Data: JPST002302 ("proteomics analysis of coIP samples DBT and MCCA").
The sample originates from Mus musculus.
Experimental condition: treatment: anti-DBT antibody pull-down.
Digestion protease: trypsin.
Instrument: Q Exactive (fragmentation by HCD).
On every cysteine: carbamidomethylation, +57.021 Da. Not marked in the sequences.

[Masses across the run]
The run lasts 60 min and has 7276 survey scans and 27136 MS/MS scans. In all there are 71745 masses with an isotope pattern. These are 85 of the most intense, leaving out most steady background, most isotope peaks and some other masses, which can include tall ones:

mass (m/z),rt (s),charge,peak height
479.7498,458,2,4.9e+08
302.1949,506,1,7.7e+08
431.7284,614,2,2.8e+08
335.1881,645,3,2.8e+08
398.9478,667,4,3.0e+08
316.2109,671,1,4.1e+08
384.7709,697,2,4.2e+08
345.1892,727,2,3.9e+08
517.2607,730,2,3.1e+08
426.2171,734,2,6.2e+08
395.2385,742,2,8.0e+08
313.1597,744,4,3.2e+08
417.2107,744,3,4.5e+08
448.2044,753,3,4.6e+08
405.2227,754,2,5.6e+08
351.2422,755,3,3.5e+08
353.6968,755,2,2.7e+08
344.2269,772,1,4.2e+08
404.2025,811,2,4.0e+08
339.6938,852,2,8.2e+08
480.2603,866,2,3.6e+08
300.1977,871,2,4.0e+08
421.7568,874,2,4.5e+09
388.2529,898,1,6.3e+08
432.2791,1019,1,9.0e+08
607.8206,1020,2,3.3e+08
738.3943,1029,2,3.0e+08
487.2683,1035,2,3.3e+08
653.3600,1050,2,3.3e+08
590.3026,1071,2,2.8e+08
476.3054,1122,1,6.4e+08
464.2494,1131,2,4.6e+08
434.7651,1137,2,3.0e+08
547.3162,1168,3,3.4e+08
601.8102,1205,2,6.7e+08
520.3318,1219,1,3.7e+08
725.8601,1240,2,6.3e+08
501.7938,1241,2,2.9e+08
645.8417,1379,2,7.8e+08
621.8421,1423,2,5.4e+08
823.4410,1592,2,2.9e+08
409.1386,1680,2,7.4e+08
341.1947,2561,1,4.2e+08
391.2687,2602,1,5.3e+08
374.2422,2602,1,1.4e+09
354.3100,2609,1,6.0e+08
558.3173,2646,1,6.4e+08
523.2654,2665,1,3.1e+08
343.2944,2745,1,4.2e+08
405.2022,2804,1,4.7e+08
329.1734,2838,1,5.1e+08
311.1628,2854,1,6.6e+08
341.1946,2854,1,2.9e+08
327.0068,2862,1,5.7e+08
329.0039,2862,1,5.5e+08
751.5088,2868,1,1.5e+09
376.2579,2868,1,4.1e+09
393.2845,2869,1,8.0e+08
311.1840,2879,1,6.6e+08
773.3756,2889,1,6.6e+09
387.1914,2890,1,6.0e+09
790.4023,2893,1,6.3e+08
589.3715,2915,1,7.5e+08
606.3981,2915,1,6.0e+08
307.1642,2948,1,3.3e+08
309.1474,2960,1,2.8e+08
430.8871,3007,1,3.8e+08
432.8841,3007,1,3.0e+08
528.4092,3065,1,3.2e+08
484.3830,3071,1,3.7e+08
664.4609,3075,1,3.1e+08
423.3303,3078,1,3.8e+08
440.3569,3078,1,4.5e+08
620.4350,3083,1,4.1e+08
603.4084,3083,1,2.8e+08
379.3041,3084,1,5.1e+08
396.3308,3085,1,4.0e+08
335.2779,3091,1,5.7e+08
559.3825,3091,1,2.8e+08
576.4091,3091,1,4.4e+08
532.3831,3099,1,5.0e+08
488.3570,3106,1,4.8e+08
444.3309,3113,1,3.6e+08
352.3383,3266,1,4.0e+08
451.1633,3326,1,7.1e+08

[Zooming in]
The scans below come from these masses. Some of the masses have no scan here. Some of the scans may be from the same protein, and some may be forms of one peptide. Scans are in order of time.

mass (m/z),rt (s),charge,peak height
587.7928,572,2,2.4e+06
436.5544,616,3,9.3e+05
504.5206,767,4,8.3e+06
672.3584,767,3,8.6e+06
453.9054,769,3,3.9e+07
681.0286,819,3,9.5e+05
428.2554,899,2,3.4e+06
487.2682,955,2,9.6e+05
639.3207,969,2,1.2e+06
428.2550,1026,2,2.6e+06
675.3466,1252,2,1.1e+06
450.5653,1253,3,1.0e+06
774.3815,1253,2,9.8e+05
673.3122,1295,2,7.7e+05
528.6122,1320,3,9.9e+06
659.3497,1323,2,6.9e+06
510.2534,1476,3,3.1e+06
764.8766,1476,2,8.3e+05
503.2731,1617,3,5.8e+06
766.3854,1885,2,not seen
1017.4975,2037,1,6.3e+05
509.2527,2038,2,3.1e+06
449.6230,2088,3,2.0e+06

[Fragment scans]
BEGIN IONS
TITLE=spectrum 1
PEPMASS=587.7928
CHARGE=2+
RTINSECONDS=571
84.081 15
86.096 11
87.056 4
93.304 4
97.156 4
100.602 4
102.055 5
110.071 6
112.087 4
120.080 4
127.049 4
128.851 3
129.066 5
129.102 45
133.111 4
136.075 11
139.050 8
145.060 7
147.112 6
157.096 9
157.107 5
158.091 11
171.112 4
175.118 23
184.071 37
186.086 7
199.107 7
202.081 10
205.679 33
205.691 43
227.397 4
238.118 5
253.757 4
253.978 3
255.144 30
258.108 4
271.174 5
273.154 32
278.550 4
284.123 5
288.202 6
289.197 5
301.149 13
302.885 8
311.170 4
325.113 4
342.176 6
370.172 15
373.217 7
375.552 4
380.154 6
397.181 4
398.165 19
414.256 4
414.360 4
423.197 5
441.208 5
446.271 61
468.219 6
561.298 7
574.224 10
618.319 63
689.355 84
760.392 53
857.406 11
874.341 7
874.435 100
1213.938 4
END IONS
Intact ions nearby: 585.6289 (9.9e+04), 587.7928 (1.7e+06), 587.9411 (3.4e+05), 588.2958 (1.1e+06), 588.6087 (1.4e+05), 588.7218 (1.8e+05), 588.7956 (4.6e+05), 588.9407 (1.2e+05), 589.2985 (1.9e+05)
Labelled peaks:
175.12 y1 +R
288.20 y2 +I
446.27 y4 +GT
561.30 y5 +D
618.32 y6 +G
689.36 y7 +A
760.39 y8 +A
874.44 y9 +N
145.06 b2 +GS
202.08 b3 +G
301.15 b4 +V
157.11 y1-H2O
158.09 y1-NH3
271.17 y2-NH3
857.41 y9-NH3
127.05 b2-H2O
184.07 b3-H2O
397.18 b5-H2O
398.17 b5-NH3
468.22 b6-H2O
273.15 a4
129.07 int AG
129.10 int GV-CO
157.10 int GV
186.09 int NA
342.18 int GVNA
86.10 immonium L/I
87.06 immonium N
112.09 immonium R-NH3
Putative peptide: GSGVNAAGDGTIR - firm, 99%

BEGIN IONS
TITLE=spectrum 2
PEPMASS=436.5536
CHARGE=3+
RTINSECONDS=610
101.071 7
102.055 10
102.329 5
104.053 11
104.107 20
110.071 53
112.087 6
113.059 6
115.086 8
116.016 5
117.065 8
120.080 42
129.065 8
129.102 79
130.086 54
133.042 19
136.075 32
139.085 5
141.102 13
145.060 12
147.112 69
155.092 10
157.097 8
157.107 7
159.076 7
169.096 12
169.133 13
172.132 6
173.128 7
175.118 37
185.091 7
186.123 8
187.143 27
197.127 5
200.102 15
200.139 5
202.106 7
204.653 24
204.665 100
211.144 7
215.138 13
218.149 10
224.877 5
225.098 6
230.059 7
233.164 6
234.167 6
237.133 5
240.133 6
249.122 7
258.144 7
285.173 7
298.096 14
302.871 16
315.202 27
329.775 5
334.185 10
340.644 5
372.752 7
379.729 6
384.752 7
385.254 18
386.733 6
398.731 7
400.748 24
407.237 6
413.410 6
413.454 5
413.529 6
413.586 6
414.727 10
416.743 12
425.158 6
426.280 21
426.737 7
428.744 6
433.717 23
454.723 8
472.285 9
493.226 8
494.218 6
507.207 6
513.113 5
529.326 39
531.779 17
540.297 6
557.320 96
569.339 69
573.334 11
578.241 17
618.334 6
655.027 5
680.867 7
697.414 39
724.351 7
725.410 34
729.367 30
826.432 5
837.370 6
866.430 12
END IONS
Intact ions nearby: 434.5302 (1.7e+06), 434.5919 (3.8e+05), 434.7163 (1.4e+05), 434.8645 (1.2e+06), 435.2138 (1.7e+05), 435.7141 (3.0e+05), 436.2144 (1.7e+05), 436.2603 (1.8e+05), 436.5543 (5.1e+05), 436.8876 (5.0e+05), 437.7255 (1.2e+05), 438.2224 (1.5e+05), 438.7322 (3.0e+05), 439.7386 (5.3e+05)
Labelled peaks:
175.12 y1 +R
385.25 y3 +PI
472.29 y4 +S
569.34 y5 +P
285.17 y5++
729.37 y6 +C
866.43 y7 +H
433.72 y7++
531.78 y9++ +PV
145.06 b2 +SG
157.11 y1-H2O
117.07 a2
110.07 immonium H
112.09 immonium R-NH3
133.04 immonium C(cam)
Putative peptide: SGTPVHCPSPIR - firm, 99%

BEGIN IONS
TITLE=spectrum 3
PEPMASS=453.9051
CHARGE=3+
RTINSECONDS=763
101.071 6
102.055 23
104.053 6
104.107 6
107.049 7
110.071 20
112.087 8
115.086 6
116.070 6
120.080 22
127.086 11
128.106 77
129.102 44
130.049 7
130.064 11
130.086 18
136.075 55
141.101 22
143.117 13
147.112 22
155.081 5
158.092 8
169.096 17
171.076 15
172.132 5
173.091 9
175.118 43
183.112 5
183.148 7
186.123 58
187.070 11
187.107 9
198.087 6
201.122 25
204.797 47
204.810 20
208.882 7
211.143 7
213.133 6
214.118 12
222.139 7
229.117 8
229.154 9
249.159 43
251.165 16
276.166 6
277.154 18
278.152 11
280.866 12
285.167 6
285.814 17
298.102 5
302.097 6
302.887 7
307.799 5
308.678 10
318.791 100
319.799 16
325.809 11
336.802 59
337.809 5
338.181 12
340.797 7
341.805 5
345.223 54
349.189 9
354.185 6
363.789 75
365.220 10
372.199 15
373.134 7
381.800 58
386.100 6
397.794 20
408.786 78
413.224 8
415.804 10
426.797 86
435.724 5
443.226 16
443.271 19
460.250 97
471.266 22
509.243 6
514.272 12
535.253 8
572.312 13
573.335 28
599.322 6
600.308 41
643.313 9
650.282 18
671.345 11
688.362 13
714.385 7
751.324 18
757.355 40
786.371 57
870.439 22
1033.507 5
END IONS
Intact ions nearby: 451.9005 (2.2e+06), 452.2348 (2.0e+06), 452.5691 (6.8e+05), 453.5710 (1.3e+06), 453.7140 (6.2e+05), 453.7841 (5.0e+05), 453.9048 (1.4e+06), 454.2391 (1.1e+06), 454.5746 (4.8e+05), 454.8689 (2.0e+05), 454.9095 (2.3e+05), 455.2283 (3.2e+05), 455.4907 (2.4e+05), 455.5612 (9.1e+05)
Labelled peaks:
175.12 y1 +R
276.17 y2 +T
413.22 y3 +H
514.27 y4 +T
643.31 y5 +E
757.36 y6 +N
870.44 y7 +I
435.72 y7++
1033.51 y8 +Y
214.12 b2 +NV
158.09 y1-NH3
186.12 a2
102.06 immonium E
110.07 immonium H
112.09 immonium R-NH3
136.08 immonium Y
Putative peptide: NVIYINETHTR - good, 90%

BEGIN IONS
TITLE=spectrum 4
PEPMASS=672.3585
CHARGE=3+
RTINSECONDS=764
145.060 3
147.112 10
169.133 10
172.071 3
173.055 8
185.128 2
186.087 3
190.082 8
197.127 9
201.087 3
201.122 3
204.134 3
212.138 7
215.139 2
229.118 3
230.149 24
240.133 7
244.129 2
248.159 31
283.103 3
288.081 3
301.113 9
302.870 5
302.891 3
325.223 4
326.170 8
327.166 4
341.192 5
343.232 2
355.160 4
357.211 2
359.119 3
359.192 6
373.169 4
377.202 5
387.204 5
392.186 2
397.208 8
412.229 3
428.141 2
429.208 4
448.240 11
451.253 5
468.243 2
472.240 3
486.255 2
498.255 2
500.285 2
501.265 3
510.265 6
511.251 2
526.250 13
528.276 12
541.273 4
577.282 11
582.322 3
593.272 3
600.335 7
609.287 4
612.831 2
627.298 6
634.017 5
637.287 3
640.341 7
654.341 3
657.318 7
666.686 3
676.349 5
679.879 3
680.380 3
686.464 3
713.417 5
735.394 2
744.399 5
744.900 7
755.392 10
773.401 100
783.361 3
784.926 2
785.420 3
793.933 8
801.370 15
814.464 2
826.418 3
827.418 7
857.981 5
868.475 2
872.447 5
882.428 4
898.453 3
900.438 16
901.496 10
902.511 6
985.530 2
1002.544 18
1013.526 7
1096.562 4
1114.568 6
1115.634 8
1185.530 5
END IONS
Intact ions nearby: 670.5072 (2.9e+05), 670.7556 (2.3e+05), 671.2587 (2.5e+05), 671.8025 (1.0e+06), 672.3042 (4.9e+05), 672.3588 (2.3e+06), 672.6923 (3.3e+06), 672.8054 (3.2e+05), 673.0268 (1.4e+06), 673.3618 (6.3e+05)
Labelled peaks:
147.11 y1 +K
248.16 y2 +T
377.20 y3 +E
448.24 y4 +A
577.28 y5 +E
676.35 y6 +V
773.40 y7 +P
387.20 y7++
901.50 y8 +K
451.25 y8++
1002.54 y9 +T
1115.63 y10 +L
679.88 y13++ +SGV
744.40 y14++ +E
793.93 y15++ +V
857.98 y16++ +K
634.02 y18+++ +GQ
173.06 b2 +DG
301.11 b3 +Q
429.21 b4 +K
528.28 b5 +V
657.32 b6 +E
801.37 b8 +SG
900.44 b9 +V
1013.53 b10 +L
1114.57 b11 +T
230.15 y2-H2O
359.19 y3-H2O
755.39 y7-H2O
735.39 y14-H2O++
784.93 y15-H2O++
785.42 y15-NH3++
283.10 b3-H2O
510.27 b5-H2O
511.25 b5-NH3
783.36 b8-H2O
392.19 b8-H2O++
882.43 b9-H2O
498.26 b10-H2O++
1096.56 b11-H2O
612.83 b12-H2O++
145.06 a2
500.29 a5
872.45 a9
985.53 a10
666.69 precursor-NH3+++
169.13 int PV-CO
186.09 int GQ
197.13 int PV
201.09 int EA
201.12 int VE-CO
215.14 int LT
229.12 int VE
244.13 int SGV
325.22 int KPV
326.17 int PVE
343.23 int LTK
357.21 int KVE
373.17 int VESG
397.21 int PVEA
526.25 int PVEAE
627.30 int PVEAET
680.38 y13++ 13C
744.90 y14++ 13C
Putative peptide: DGQKVESGVLTKPVEAETK - firm, 99%

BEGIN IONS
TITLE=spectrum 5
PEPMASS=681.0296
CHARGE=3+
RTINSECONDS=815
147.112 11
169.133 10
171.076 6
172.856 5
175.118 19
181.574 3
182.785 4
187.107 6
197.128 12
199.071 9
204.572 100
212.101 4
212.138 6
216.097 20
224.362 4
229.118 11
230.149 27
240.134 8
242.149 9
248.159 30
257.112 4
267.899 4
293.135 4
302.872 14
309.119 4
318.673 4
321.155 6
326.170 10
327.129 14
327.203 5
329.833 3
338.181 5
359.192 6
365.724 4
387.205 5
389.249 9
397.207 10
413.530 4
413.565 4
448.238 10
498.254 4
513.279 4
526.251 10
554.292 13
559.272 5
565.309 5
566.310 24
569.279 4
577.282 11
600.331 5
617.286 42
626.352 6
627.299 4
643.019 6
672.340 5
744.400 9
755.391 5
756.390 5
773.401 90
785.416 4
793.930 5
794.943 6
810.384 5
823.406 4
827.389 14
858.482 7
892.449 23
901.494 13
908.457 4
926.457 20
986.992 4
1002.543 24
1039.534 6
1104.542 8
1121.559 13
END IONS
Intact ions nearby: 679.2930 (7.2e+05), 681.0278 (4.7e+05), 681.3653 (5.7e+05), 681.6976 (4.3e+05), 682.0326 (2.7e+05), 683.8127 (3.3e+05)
Relative to scan 4, the neutral mass is about 26.01 Da heavier. The peaks in common include scan 4's y4, y5, y7, y7++, y8, y9, y14++ and y15++. Moved by the same mass: that scan's b2 to 199.07, b3 to 327.13, b5 to 554.29, b8 to 827.39, b9 to 926.46.
Labelled peaks:
147.11 y1 +K
248.16 y2 +T
448.24 y4 +AE
577.28 y5 +E
773.40 y7 +PV
387.21 y7++
901.49 y8 +K
1002.54 y9 +T
744.40 y14++
793.93 y15++ +V
199.07 b2 +[Delta:H(2)C(2)]-DG
327.13 b3 +Q
554.29 b5 +KV
827.39 b8 +ESG
926.46 b9 +V
1039.53 b10 +L
230.15 y2-H2O
359.19 y3-H2O
559.27 y5-H2O
755.39 y7-H2O
785.42 y15-NH3++
309.12 b3-H2O
171.08 a2
169.13 int PV-CO
197.13 int PV
229.12 int VE
326.17 int PVE
327.20 int TKP
397.21 int PVEA
526.25 int PVEAE
627.30 int PVEAET
Putative peptide: [Delta:H(2)C(2)]-DGQKVESGVLTKPVEAETK - good, 85%

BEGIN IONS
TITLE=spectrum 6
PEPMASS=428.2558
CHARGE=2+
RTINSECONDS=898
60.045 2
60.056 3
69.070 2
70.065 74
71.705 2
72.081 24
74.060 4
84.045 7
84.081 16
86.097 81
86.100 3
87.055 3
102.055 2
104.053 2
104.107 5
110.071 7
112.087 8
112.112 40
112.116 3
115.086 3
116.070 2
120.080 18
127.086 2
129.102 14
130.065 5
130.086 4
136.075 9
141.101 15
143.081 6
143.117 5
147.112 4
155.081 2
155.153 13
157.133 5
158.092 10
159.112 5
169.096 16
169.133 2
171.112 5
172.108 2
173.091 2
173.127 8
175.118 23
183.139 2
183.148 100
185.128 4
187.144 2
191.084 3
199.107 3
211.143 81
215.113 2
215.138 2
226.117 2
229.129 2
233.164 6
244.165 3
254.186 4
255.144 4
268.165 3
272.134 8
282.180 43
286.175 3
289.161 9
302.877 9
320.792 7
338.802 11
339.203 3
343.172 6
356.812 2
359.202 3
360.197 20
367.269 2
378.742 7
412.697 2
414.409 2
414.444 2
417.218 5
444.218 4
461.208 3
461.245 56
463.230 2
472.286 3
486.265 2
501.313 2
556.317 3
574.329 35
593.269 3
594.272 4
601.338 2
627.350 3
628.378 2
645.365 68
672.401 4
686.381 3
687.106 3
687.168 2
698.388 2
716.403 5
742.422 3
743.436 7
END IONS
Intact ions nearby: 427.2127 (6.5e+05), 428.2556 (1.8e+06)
Labelled peaks:
175.12 y1 +R
289.16 y3 +GG
360.20 y4 +A
461.25 y5 +T
574.33 y6 +L
645.37 y7 +A
716.40 y8 +A
211.14 b2 +[Delta:H(2)C(2)]-LA
282.18 b3 +A
158.09 y1-NH3
215.11 y2-NH3
272.13 y3-NH3
343.17 y4-NH3
444.22 y5-NH3
556.32 y6-H2O
627.35 y7-H2O
698.39 y8-H2O
112.11 a1
183.15 a2
254.19 a3
115.09 int AA-CO
143.08 int AA
155.08 int TA-H2O
157.13 int AL-CO
173.09 int TA
185.13 int AL
187.14 int LT-CO
215.14 int LT
268.17 int ALT-H2O
286.18 int ALT
74.06 immonium T
86.10 immonium L/I
112.09 immonium R-NH3
Putative peptide: [Delta:H(2)C(2)]-LAALTAGGR - good, 85%

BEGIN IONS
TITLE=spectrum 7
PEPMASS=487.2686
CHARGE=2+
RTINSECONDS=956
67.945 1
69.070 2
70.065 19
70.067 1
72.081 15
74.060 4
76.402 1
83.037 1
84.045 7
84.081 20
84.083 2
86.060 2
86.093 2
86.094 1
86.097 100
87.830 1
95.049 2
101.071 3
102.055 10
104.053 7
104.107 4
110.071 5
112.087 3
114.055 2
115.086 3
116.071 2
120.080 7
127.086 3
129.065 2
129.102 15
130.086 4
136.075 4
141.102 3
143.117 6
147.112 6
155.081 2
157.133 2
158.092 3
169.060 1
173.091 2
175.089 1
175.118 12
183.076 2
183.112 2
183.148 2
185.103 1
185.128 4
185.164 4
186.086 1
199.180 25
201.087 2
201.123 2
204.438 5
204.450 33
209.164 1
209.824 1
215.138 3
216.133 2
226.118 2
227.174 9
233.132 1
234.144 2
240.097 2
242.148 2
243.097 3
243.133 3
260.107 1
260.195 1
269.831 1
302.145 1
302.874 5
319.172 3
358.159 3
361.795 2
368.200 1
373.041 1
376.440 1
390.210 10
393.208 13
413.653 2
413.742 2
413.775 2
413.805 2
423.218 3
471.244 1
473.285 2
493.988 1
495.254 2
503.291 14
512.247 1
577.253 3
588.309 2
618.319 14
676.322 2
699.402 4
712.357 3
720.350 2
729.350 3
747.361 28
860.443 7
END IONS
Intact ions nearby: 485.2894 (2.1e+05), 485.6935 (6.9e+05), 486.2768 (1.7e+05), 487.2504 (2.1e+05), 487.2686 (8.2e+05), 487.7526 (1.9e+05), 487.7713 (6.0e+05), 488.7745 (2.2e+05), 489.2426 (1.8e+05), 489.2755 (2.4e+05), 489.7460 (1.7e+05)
Labelled peaks:
175.12 y1 +R
319.17 y3 +SG
390.21 y4 +A
503.29 y5 +I
618.32 y6 +D
747.36 y7 +Q[Deamidated]
860.44 y8 +L
227.17 b2 +IL
471.24 b4 +Q[Deamidated]D
158.09 y1-NH3
302.15 y3-NH3
729.35 y7-H2O
209.16 b2-H2O
199.18 a2
157.13 int IA-CO
185.13 int IA
215.14 int LQ[Deamidated]-CO
243.13 int LQ[Deamidated]
358.16 int LQ[Deamidated]D
86.10 immonium L/I
112.09 immonium R-NH3
Putative peptide: ILQ[Deamidated]DIASGR - firm, 99%

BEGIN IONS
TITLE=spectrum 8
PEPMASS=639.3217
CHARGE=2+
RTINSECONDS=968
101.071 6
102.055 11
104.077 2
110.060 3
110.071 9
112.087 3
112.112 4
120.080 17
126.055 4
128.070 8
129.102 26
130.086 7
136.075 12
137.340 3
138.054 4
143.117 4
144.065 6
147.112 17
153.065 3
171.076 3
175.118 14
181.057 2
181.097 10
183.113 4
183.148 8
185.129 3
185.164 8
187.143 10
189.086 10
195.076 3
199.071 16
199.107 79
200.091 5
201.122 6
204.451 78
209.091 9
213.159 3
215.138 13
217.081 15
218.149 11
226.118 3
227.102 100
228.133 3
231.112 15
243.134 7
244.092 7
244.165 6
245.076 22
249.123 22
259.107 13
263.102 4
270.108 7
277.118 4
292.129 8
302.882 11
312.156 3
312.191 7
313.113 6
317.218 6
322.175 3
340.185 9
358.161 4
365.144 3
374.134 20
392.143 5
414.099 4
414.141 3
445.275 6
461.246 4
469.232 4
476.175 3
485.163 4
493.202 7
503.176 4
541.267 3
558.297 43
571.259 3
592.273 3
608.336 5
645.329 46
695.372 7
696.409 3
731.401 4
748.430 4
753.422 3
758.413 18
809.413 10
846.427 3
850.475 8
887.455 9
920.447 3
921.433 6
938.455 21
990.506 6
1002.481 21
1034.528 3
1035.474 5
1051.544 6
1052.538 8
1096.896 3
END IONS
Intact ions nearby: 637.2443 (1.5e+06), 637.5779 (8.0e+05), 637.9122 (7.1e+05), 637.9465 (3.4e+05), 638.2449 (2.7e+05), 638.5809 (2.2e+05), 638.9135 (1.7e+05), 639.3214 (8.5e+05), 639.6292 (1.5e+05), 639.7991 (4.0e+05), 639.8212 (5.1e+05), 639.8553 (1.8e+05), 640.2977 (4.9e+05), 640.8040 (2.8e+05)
Labelled peaks:
147.11 y1 +K
218.15 y2 +A
317.22 y3 +V
445.28 y4 +Q
608.34 y5 +Y
695.37 y6 +S
809.41 y7 +N
938.46 y8 +E
1051.54 y9 +I
227.10 b2 +[Delta:H(2)C(2)]-EA
340.19 b3 +I
469.23 b4 +E
129.10 y1-H2O
130.09 y1-NH3
201.12 y2-NH3
920.45 y8-H2O
921.43 y8-NH3
209.09 b2-H2O
322.18 b3-H2O
128.07 a1
199.11 a2
312.19 a3
365.14 int NSY
493.20 int NSYQ
101.07 immonium Q
102.06 immonium E
136.08 immonium Y
Putative peptide: [Delta:H(2)C(2)]-EAIENSYQVAK - fair, 80%

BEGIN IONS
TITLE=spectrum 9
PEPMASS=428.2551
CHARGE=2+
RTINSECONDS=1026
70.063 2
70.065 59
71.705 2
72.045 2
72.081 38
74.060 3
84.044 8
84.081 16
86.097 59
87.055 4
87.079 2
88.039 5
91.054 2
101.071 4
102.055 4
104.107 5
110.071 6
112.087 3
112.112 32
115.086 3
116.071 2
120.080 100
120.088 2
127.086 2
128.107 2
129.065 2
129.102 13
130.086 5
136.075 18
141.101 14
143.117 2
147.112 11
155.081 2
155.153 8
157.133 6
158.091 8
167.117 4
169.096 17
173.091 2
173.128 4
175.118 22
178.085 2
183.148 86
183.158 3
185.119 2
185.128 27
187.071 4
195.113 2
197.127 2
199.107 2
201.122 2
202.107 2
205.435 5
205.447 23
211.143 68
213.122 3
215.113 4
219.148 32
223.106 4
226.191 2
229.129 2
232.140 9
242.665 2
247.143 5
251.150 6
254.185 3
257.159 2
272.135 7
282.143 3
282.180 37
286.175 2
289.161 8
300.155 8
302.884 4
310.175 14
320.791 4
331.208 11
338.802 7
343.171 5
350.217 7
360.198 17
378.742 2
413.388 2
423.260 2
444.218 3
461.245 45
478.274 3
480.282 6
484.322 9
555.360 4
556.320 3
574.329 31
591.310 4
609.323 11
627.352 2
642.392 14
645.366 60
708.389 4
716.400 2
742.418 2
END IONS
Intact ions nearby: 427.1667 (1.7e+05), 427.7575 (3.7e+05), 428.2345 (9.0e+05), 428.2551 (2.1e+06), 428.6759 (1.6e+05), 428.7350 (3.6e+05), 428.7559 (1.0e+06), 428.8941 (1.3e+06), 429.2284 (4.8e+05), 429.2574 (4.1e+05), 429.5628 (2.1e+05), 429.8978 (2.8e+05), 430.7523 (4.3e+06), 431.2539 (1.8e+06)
The same precursor as scan 6, but 2 min later. Shared peaks include that scan's b3, y1, y3, y4, y5, y6, y7 and y8.
Labelled peaks:
175.12 y1 +R
232.14 y2 +G
289.16 y3 +G
360.20 y4 +A
461.25 y5 +T
574.33 y6 +L
645.37 y7 +A
716.40 y8 +A
211.14 b2 +[Delta:H(2)C(2)]-LA
282.18 b3 +A
158.09 y1-NH3
215.11 y2-NH3
272.14 y3-NH3
343.17 y4-NH3
444.22 y5-NH3
556.32 y6-H2O
627.35 y7-H2O
112.11 a1
183.15 a2
254.19 a3
101.07 int AG-CO
129.07 int AG
155.08 int TA-H2O
157.13 int AL-CO
173.09 int TA
185.13 int AL
286.18 int ALT
74.06 immonium T
86.10 immonium L/I
112.09 immonium R-NH3
Putative peptide: [Delta:H(2)C(2)]-LAALTAGGR - good, 85%

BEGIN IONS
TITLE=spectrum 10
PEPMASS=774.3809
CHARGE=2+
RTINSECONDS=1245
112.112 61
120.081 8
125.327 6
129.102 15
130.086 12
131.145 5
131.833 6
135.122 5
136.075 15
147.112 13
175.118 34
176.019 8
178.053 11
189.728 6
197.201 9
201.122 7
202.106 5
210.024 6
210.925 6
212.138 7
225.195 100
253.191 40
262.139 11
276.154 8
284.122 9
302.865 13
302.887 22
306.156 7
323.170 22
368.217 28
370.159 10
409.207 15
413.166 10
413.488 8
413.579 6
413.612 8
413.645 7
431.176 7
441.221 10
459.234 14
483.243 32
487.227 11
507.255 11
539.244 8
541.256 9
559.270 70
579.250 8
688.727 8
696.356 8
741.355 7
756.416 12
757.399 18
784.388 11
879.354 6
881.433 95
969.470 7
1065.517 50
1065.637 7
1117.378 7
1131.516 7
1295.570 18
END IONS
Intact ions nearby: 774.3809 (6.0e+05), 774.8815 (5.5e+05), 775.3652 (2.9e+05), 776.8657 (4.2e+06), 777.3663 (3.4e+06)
Labelled peaks:
147.11 y1 +K
276.15 y2 +E
559.27 y5 +PGE
784.39 y7 +PQ
881.43 y8 +P
441.22 y8++
1065.52 y10 +PS
1295.57 y12 +DD
253.19 b2 +[Delta:H(2)C(2)]-IL
368.22 b3 +D
483.24 b4 +D
129.10 y1-H2O
130.09 y1-NH3
541.26 y5-H2O
112.11 a1
225.20 a2
284.12 int PGE
323.17 int PPQ
413.17 int PGEE
507.26 int PSPPQ
Putative peptide: [Delta:H(2)C(2)]-ILDDPSPPQPGEEK - fair, 80%

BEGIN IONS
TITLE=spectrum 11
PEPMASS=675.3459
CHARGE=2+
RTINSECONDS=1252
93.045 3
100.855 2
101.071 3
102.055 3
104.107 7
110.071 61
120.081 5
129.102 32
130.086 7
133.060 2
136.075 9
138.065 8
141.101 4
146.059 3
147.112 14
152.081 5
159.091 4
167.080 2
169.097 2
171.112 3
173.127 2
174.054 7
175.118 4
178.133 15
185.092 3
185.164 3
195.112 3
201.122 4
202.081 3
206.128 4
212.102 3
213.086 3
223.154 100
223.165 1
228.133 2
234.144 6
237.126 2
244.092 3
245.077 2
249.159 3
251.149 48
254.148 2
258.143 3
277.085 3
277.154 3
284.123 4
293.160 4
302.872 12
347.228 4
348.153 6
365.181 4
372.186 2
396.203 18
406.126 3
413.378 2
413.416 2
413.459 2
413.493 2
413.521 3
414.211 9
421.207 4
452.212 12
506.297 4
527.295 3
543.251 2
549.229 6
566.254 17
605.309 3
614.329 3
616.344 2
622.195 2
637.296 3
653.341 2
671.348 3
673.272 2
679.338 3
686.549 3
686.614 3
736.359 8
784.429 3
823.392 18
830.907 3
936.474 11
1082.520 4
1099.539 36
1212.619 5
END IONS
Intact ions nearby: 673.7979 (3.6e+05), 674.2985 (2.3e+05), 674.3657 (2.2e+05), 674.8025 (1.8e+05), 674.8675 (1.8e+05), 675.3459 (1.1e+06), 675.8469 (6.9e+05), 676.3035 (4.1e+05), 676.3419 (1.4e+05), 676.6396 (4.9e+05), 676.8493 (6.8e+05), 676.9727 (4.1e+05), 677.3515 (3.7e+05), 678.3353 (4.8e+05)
Labelled peaks:
147.11 y1 +K
365.18 y2 +W[Dioxidation]
452.21 y3 +S
566.25 y4 +N
679.34 y5 +I
736.36 y6 +G
823.39 y7 +S
936.47 y8 +L
1099.54 y9 +Y
1212.62 y10 +I
251.15 b2 +HI
414.21 b3 +Y
527.30 b4 +L
614.33 b5 +S
671.35 b6 +G
784.43 b7 +I
129.10 y1-H2O
130.09 y1-NH3
348.15 y2-NH3
549.23 y4-NH3
1082.52 y9-NH3
396.20 b3-H2O
653.34 b6-H2O
223.15 a2
171.11 int GI
173.13 int LS-CO
201.12 int LS
202.08 int NS
228.13 int IN
249.16 int IY-CO
258.14 int LSG
277.15 int IY
372.19 int SGIN
421.21 int YLSG
110.07 immonium H
136.08 immonium Y
159.09 immonium W
Putative peptide: HIYLSGINSW[Dioxidation]K - good, 90%

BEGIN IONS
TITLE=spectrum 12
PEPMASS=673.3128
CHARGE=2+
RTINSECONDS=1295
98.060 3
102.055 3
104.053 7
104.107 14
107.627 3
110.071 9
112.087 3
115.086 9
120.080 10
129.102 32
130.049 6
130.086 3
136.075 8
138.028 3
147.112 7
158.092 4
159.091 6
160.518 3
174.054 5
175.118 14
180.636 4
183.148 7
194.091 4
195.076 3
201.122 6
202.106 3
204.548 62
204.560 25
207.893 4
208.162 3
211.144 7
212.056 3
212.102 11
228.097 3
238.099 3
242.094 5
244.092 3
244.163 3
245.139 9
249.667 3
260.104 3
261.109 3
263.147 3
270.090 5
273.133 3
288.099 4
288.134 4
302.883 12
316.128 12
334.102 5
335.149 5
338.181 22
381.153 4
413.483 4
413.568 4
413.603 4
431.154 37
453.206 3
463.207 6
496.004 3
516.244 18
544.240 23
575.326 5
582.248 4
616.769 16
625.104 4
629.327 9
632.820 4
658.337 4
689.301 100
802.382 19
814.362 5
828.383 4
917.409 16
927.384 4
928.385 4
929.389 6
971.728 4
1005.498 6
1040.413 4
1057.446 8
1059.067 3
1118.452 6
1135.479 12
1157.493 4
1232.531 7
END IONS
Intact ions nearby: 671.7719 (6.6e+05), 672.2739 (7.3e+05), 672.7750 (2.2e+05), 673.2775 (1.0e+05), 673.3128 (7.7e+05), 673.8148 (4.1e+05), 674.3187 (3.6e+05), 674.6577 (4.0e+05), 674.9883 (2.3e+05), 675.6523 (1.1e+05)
Labelled peaks:
175.12 y1 +R
335.15 y2 +C
463.21 y3 +Q
689.30 y5 +PE
802.38 y6 +I
917.41 y7 +D
1135.48 y8 +W[Dioxidation]
1232.53 y9 +P
616.77 y9++
211.14 b2 +LP
544.24 b4 +W[Dioxidation]D
158.09 y1-NH3
1118.45 y8-NH3
183.15 a2
516.24 a4
431.15 int PW[Dioxidation]D
102.06 immonium E
112.09 immonium R-NH3
159.09 immonium W
Putative peptide: LPW[Dioxidation]DIPEQCR - good, 90%

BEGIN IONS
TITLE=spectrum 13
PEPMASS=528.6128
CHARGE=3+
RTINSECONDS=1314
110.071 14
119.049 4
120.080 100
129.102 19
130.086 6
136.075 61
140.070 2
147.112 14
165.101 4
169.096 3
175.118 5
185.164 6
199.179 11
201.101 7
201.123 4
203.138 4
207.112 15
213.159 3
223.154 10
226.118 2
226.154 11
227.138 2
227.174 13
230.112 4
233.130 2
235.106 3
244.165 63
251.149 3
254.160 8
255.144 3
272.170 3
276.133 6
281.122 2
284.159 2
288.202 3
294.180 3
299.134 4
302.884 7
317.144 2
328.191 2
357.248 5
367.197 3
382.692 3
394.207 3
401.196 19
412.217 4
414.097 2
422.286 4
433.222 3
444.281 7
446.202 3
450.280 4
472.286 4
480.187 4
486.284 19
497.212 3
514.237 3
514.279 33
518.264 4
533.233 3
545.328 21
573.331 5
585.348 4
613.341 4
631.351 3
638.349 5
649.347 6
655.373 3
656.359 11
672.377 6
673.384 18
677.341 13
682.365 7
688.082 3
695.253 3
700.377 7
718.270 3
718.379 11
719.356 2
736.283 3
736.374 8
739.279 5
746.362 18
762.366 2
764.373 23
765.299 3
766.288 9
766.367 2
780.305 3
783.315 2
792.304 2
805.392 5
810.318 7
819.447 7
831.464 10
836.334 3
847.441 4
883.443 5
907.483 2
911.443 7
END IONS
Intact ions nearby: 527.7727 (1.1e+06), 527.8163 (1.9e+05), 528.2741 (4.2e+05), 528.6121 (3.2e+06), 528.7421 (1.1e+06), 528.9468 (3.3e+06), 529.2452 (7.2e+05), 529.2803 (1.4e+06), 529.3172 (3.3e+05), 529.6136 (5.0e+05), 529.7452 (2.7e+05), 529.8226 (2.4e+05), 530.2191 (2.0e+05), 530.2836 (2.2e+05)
Labelled peaks:
147.11 y1 +K
244.17 y2 +P
357.25 y3 +L
444.28 y4 +S
545.33 y5 +T
673.38 y6 +Q
907.48 y8 +SF
254.16 b2 +RP
401.20 b3 +M[Oxidation]
201.10 b3++
514.28 b4 +L
677.34 b5 +Y
764.37 b6 +S
382.69 b6++
911.44 b7 +F
719.36 b12++
129.10 y1-H2O
130.09 y1-NH3
226.15 y2-H2O
227.14 y2-NH3
655.37 y6-H2O
656.36 y6-NH3
328.19 y6-H2O++
450.28 b4-CH4SO
613.34 b5-CH4SO
700.38 b6-CH4SO
746.36 b6-H2O
847.44 b7-CH4SO
486.28 a4
649.35 a5
736.37 a6
883.44 a7
201.12 int SL
207.11 int SF-CO
230.11 int QT
235.11 int SF
276.13 int FQ
299.13 int QTS-H2O
317.14 int QTS
120.08 immonium F
136.08 immonium Y
Putative peptide: RPM[Oxidation]LYSFQTSLPK - firm, 99%

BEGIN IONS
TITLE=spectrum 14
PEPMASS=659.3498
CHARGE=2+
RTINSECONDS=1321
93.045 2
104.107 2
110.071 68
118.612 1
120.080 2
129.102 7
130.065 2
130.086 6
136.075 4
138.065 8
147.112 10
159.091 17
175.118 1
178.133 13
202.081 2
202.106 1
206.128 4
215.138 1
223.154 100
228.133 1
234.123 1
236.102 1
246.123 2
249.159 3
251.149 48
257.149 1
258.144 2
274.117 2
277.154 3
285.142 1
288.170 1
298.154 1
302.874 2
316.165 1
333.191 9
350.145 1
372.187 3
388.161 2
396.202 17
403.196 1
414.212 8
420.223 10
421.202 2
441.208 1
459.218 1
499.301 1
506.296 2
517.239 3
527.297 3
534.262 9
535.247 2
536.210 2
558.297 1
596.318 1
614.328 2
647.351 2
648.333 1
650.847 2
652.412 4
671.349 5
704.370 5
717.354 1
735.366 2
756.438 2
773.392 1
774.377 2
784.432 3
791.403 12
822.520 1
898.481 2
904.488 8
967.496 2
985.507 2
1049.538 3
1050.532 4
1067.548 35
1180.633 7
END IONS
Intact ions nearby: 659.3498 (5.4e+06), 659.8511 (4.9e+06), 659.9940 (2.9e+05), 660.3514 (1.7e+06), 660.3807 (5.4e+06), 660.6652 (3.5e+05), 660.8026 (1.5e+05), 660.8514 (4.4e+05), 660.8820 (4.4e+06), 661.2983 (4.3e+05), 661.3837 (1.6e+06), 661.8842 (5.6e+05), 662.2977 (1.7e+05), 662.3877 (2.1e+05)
Against scan 11, this peptide measures about 31.99 Da lighter. The peaks in common include that scan's b2, b3, b4, b5, b6, b7 and y1. Moved by the same mass: that scan's y2 to 333.19, y3 to 420.22, y4 to 534.26, y5 to 647.35, y6 to 704.37.
Labelled peaks:
147.11 y1 +K
333.19 y2 +W
420.22 y3 +S
534.26 y4 +N
647.35 y5 +I
704.37 y6 +G
791.40 y7 +S
396.20 y7++
904.49 y8 +L
1067.55 y9 +Y
1180.63 y10 +I
251.15 b2 +HI
414.21 b3 +Y
527.30 b4 +L
614.33 b5 +S
671.35 b6 +G
784.43 b7 +I
898.48 b8 +N
985.51 b9 +S
129.10 y1-H2O
130.09 y1-NH3
316.17 y2-NH3
403.20 y3-NH3
517.24 y4-NH3
773.39 y7-H2O
774.38 y7-NH3
1049.54 y9-H2O
1050.53 y9-NH3
596.32 b5-H2O
967.50 b9-H2O
223.15 a2
499.30 a4
756.44 a7
202.08 int NS
228.13 int IN
246.12 int SW-CO
249.16 int IY-CO
258.14 int LSG
274.12 int SW
277.15 int IY
372.19 int SGIN
388.16 int NSW
110.07 immonium H
136.08 immonium Y
159.09 immonium W
Putative peptide: HIYLSGINSWK - firm, 99%

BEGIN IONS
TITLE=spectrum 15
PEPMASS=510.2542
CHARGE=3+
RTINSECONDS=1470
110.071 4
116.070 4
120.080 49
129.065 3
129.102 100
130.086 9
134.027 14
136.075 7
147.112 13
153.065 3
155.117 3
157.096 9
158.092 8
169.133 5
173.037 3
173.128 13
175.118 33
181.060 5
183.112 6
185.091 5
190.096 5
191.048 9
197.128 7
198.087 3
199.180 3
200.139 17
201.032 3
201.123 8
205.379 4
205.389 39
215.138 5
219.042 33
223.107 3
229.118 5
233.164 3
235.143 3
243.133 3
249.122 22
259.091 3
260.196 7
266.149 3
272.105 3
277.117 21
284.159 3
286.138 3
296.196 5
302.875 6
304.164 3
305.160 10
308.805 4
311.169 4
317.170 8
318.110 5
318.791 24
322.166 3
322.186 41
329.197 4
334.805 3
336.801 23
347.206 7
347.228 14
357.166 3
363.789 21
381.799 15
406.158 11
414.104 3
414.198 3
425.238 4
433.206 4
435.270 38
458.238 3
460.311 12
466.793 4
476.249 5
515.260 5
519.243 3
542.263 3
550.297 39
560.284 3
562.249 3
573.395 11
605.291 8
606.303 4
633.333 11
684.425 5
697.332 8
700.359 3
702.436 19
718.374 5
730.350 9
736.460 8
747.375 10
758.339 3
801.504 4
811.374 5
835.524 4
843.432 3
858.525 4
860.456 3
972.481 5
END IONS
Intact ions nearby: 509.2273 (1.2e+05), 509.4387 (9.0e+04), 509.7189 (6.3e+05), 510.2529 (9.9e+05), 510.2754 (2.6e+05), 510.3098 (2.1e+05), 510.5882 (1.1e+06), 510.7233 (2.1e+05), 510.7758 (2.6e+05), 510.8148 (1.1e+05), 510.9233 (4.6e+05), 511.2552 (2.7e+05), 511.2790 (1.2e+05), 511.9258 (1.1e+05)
Labelled peaks:
175.12 y1 +R
322.19 y2 +F
435.27 y3 +L
550.30 y4 +D
697.33 y5 +M[Oxidation]
811.37 y6 +N
200.14 b2 +AK
347.21 b3 +F
476.25 b4 +E
605.29 b5 +E
718.37 b6 +L
158.09 y1-NH3
305.16 y2-NH3
633.33 y5-CH4SO
747.38 y6-CH4SO
860.46 y7-CH4SO
183.11 b2-NH3
329.20 b3-H2O
458.24 b4-H2O
700.36 b6-H2O
406.16 int FEE
519.24 int FEEL
120.08 immonium F
Putative peptide: AKFEELNM[Oxidation]DLFR - firm, 99%

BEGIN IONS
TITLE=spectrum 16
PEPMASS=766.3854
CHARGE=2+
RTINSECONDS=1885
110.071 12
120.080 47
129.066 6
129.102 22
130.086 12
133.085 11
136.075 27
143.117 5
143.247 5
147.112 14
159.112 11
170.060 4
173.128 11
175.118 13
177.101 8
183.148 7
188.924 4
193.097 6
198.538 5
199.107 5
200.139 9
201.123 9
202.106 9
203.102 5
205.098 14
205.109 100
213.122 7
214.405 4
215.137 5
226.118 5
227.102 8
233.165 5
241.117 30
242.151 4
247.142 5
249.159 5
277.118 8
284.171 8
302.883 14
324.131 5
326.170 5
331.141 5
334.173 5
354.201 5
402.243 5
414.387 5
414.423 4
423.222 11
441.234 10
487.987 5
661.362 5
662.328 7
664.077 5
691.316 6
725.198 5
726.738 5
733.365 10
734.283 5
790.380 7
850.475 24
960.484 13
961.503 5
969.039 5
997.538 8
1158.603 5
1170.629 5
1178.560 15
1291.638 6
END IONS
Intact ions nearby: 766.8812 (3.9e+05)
Labelled peaks:
175.12 y1 +R
691.32 y5
790.38 y6 +V
960.48 y8 +GL
1178.56 y10 +SM
1291.64 y11 +I
241.12 b2 +[Delta:H(2)C(2)]-VD
354.20 b3 +I
441.23 b4 +S
423.22 b4-H2O
213.12 a2
Putative peptide: [Delta:H(2)C(2)]-VDISMGLVDCIQR - good, 85%

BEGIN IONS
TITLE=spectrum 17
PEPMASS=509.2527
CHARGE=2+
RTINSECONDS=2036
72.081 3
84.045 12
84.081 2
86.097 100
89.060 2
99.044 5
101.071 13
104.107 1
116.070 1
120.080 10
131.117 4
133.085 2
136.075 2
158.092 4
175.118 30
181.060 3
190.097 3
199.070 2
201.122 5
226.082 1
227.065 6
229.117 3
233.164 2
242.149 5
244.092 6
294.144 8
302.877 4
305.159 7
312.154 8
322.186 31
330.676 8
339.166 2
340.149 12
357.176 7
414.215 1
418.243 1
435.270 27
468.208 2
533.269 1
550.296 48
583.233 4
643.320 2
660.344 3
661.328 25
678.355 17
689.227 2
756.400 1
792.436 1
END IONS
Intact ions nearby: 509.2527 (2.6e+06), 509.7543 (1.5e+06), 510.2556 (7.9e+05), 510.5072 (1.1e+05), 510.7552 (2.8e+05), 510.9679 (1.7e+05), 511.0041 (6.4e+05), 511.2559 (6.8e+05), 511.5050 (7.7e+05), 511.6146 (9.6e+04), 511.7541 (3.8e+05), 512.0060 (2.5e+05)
Labelled peaks:
175.12 y1 +R
322.19 y2 +F
435.27 y3 +L
550.30 y4 +D
678.36 y5 +Q
227.07 b2 +[Gln->pyro-Glu]-QD
340.15 b3 +L
468.21 b4 +Q
583.23 b5 +D
158.09 y1-NH3
305.16 y2-NH3
418.24 y3-NH3
533.27 y4-NH3
660.34 y5-H2O
661.33 y5-NH3
330.68 y5-H2O++
84.05 a1
199.07 a2
312.15 a3
201.12 int DL-CO
229.12 int DL
242.15 int LQ
244.09 int QD
357.18 int DLQ
86.10 immonium L/I
101.07 immonium Q
120.08 immonium F
Putative peptide: [Gln->pyro-Glu]-QDLQDLFR - firm, 99%

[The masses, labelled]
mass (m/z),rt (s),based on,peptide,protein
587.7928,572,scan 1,GSGVNAAGDGTIR,Tgm1
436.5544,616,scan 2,SGTPVHCPSPIR,Bag3
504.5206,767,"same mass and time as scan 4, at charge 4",DGQKVESGVLTKPVEAETK,-
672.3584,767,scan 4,DGQKVESGVLTKPVEAETK,-
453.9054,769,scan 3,NVIYINETHTR,Gpam
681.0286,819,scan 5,[Delta:H(2)C(2)]-DGQKVESGVLTKPVEAETK,-
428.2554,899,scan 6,[Delta:H(2)C(2)]-LAALTAGGR,Cpt1b
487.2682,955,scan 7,ILQ[Deamidated]DIASGR,Ndufs1
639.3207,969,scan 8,[Delta:H(2)C(2)]-EAIENSYQVAK (uncertain),"Cpt1b, if the peptide is right"
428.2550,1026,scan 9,[Delta:H(2)C(2)]-LAALTAGGR,Cpt1b
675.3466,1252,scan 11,HIYLSGINSW[Dioxidation]K,Cpt1b
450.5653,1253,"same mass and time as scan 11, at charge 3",HIYLSGINSW[Dioxidation]K,Cpt1b
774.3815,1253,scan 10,[Delta:H(2)C(2)]-ILDDPSPPQPGEEK (uncertain),"Cpt1b, if the peptide is right"
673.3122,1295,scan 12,LPW[Dioxidation]DIPEQCR,Cpt1b
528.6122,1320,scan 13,RPM[Oxidation]LYSFQTSLPK,Cpt1b
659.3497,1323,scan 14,HIYLSGINSWK,Cpt1b
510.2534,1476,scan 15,AKFEELNM[Oxidation]DLFR,Hspa5
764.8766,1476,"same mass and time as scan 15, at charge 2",AKFEELNM[Oxidation]DLFR,Hspa5
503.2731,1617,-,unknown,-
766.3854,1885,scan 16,[Delta:H(2)C(2)]-VDISMGLVDCIQR,Cpt1b
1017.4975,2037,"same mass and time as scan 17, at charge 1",[Gln->pyro-Glu]-QDLQDLFR,Cpt1b
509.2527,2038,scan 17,[Gln->pyro-Glu]-QDLQDLFR,Cpt1b
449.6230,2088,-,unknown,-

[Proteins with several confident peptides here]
- Scans 6, 9, 11, 12, 13, 14, 16 and 17: 6 peptides of Carnitine O-palmitoyltransferase 1, muscle isoform (Cpt1b, Q924X2). These scans cover residues 30-40, 77-89, 163-175, 381-389, 518-527 and 627-634 of its 772 residues. Scans 8 and 10 may belong here too.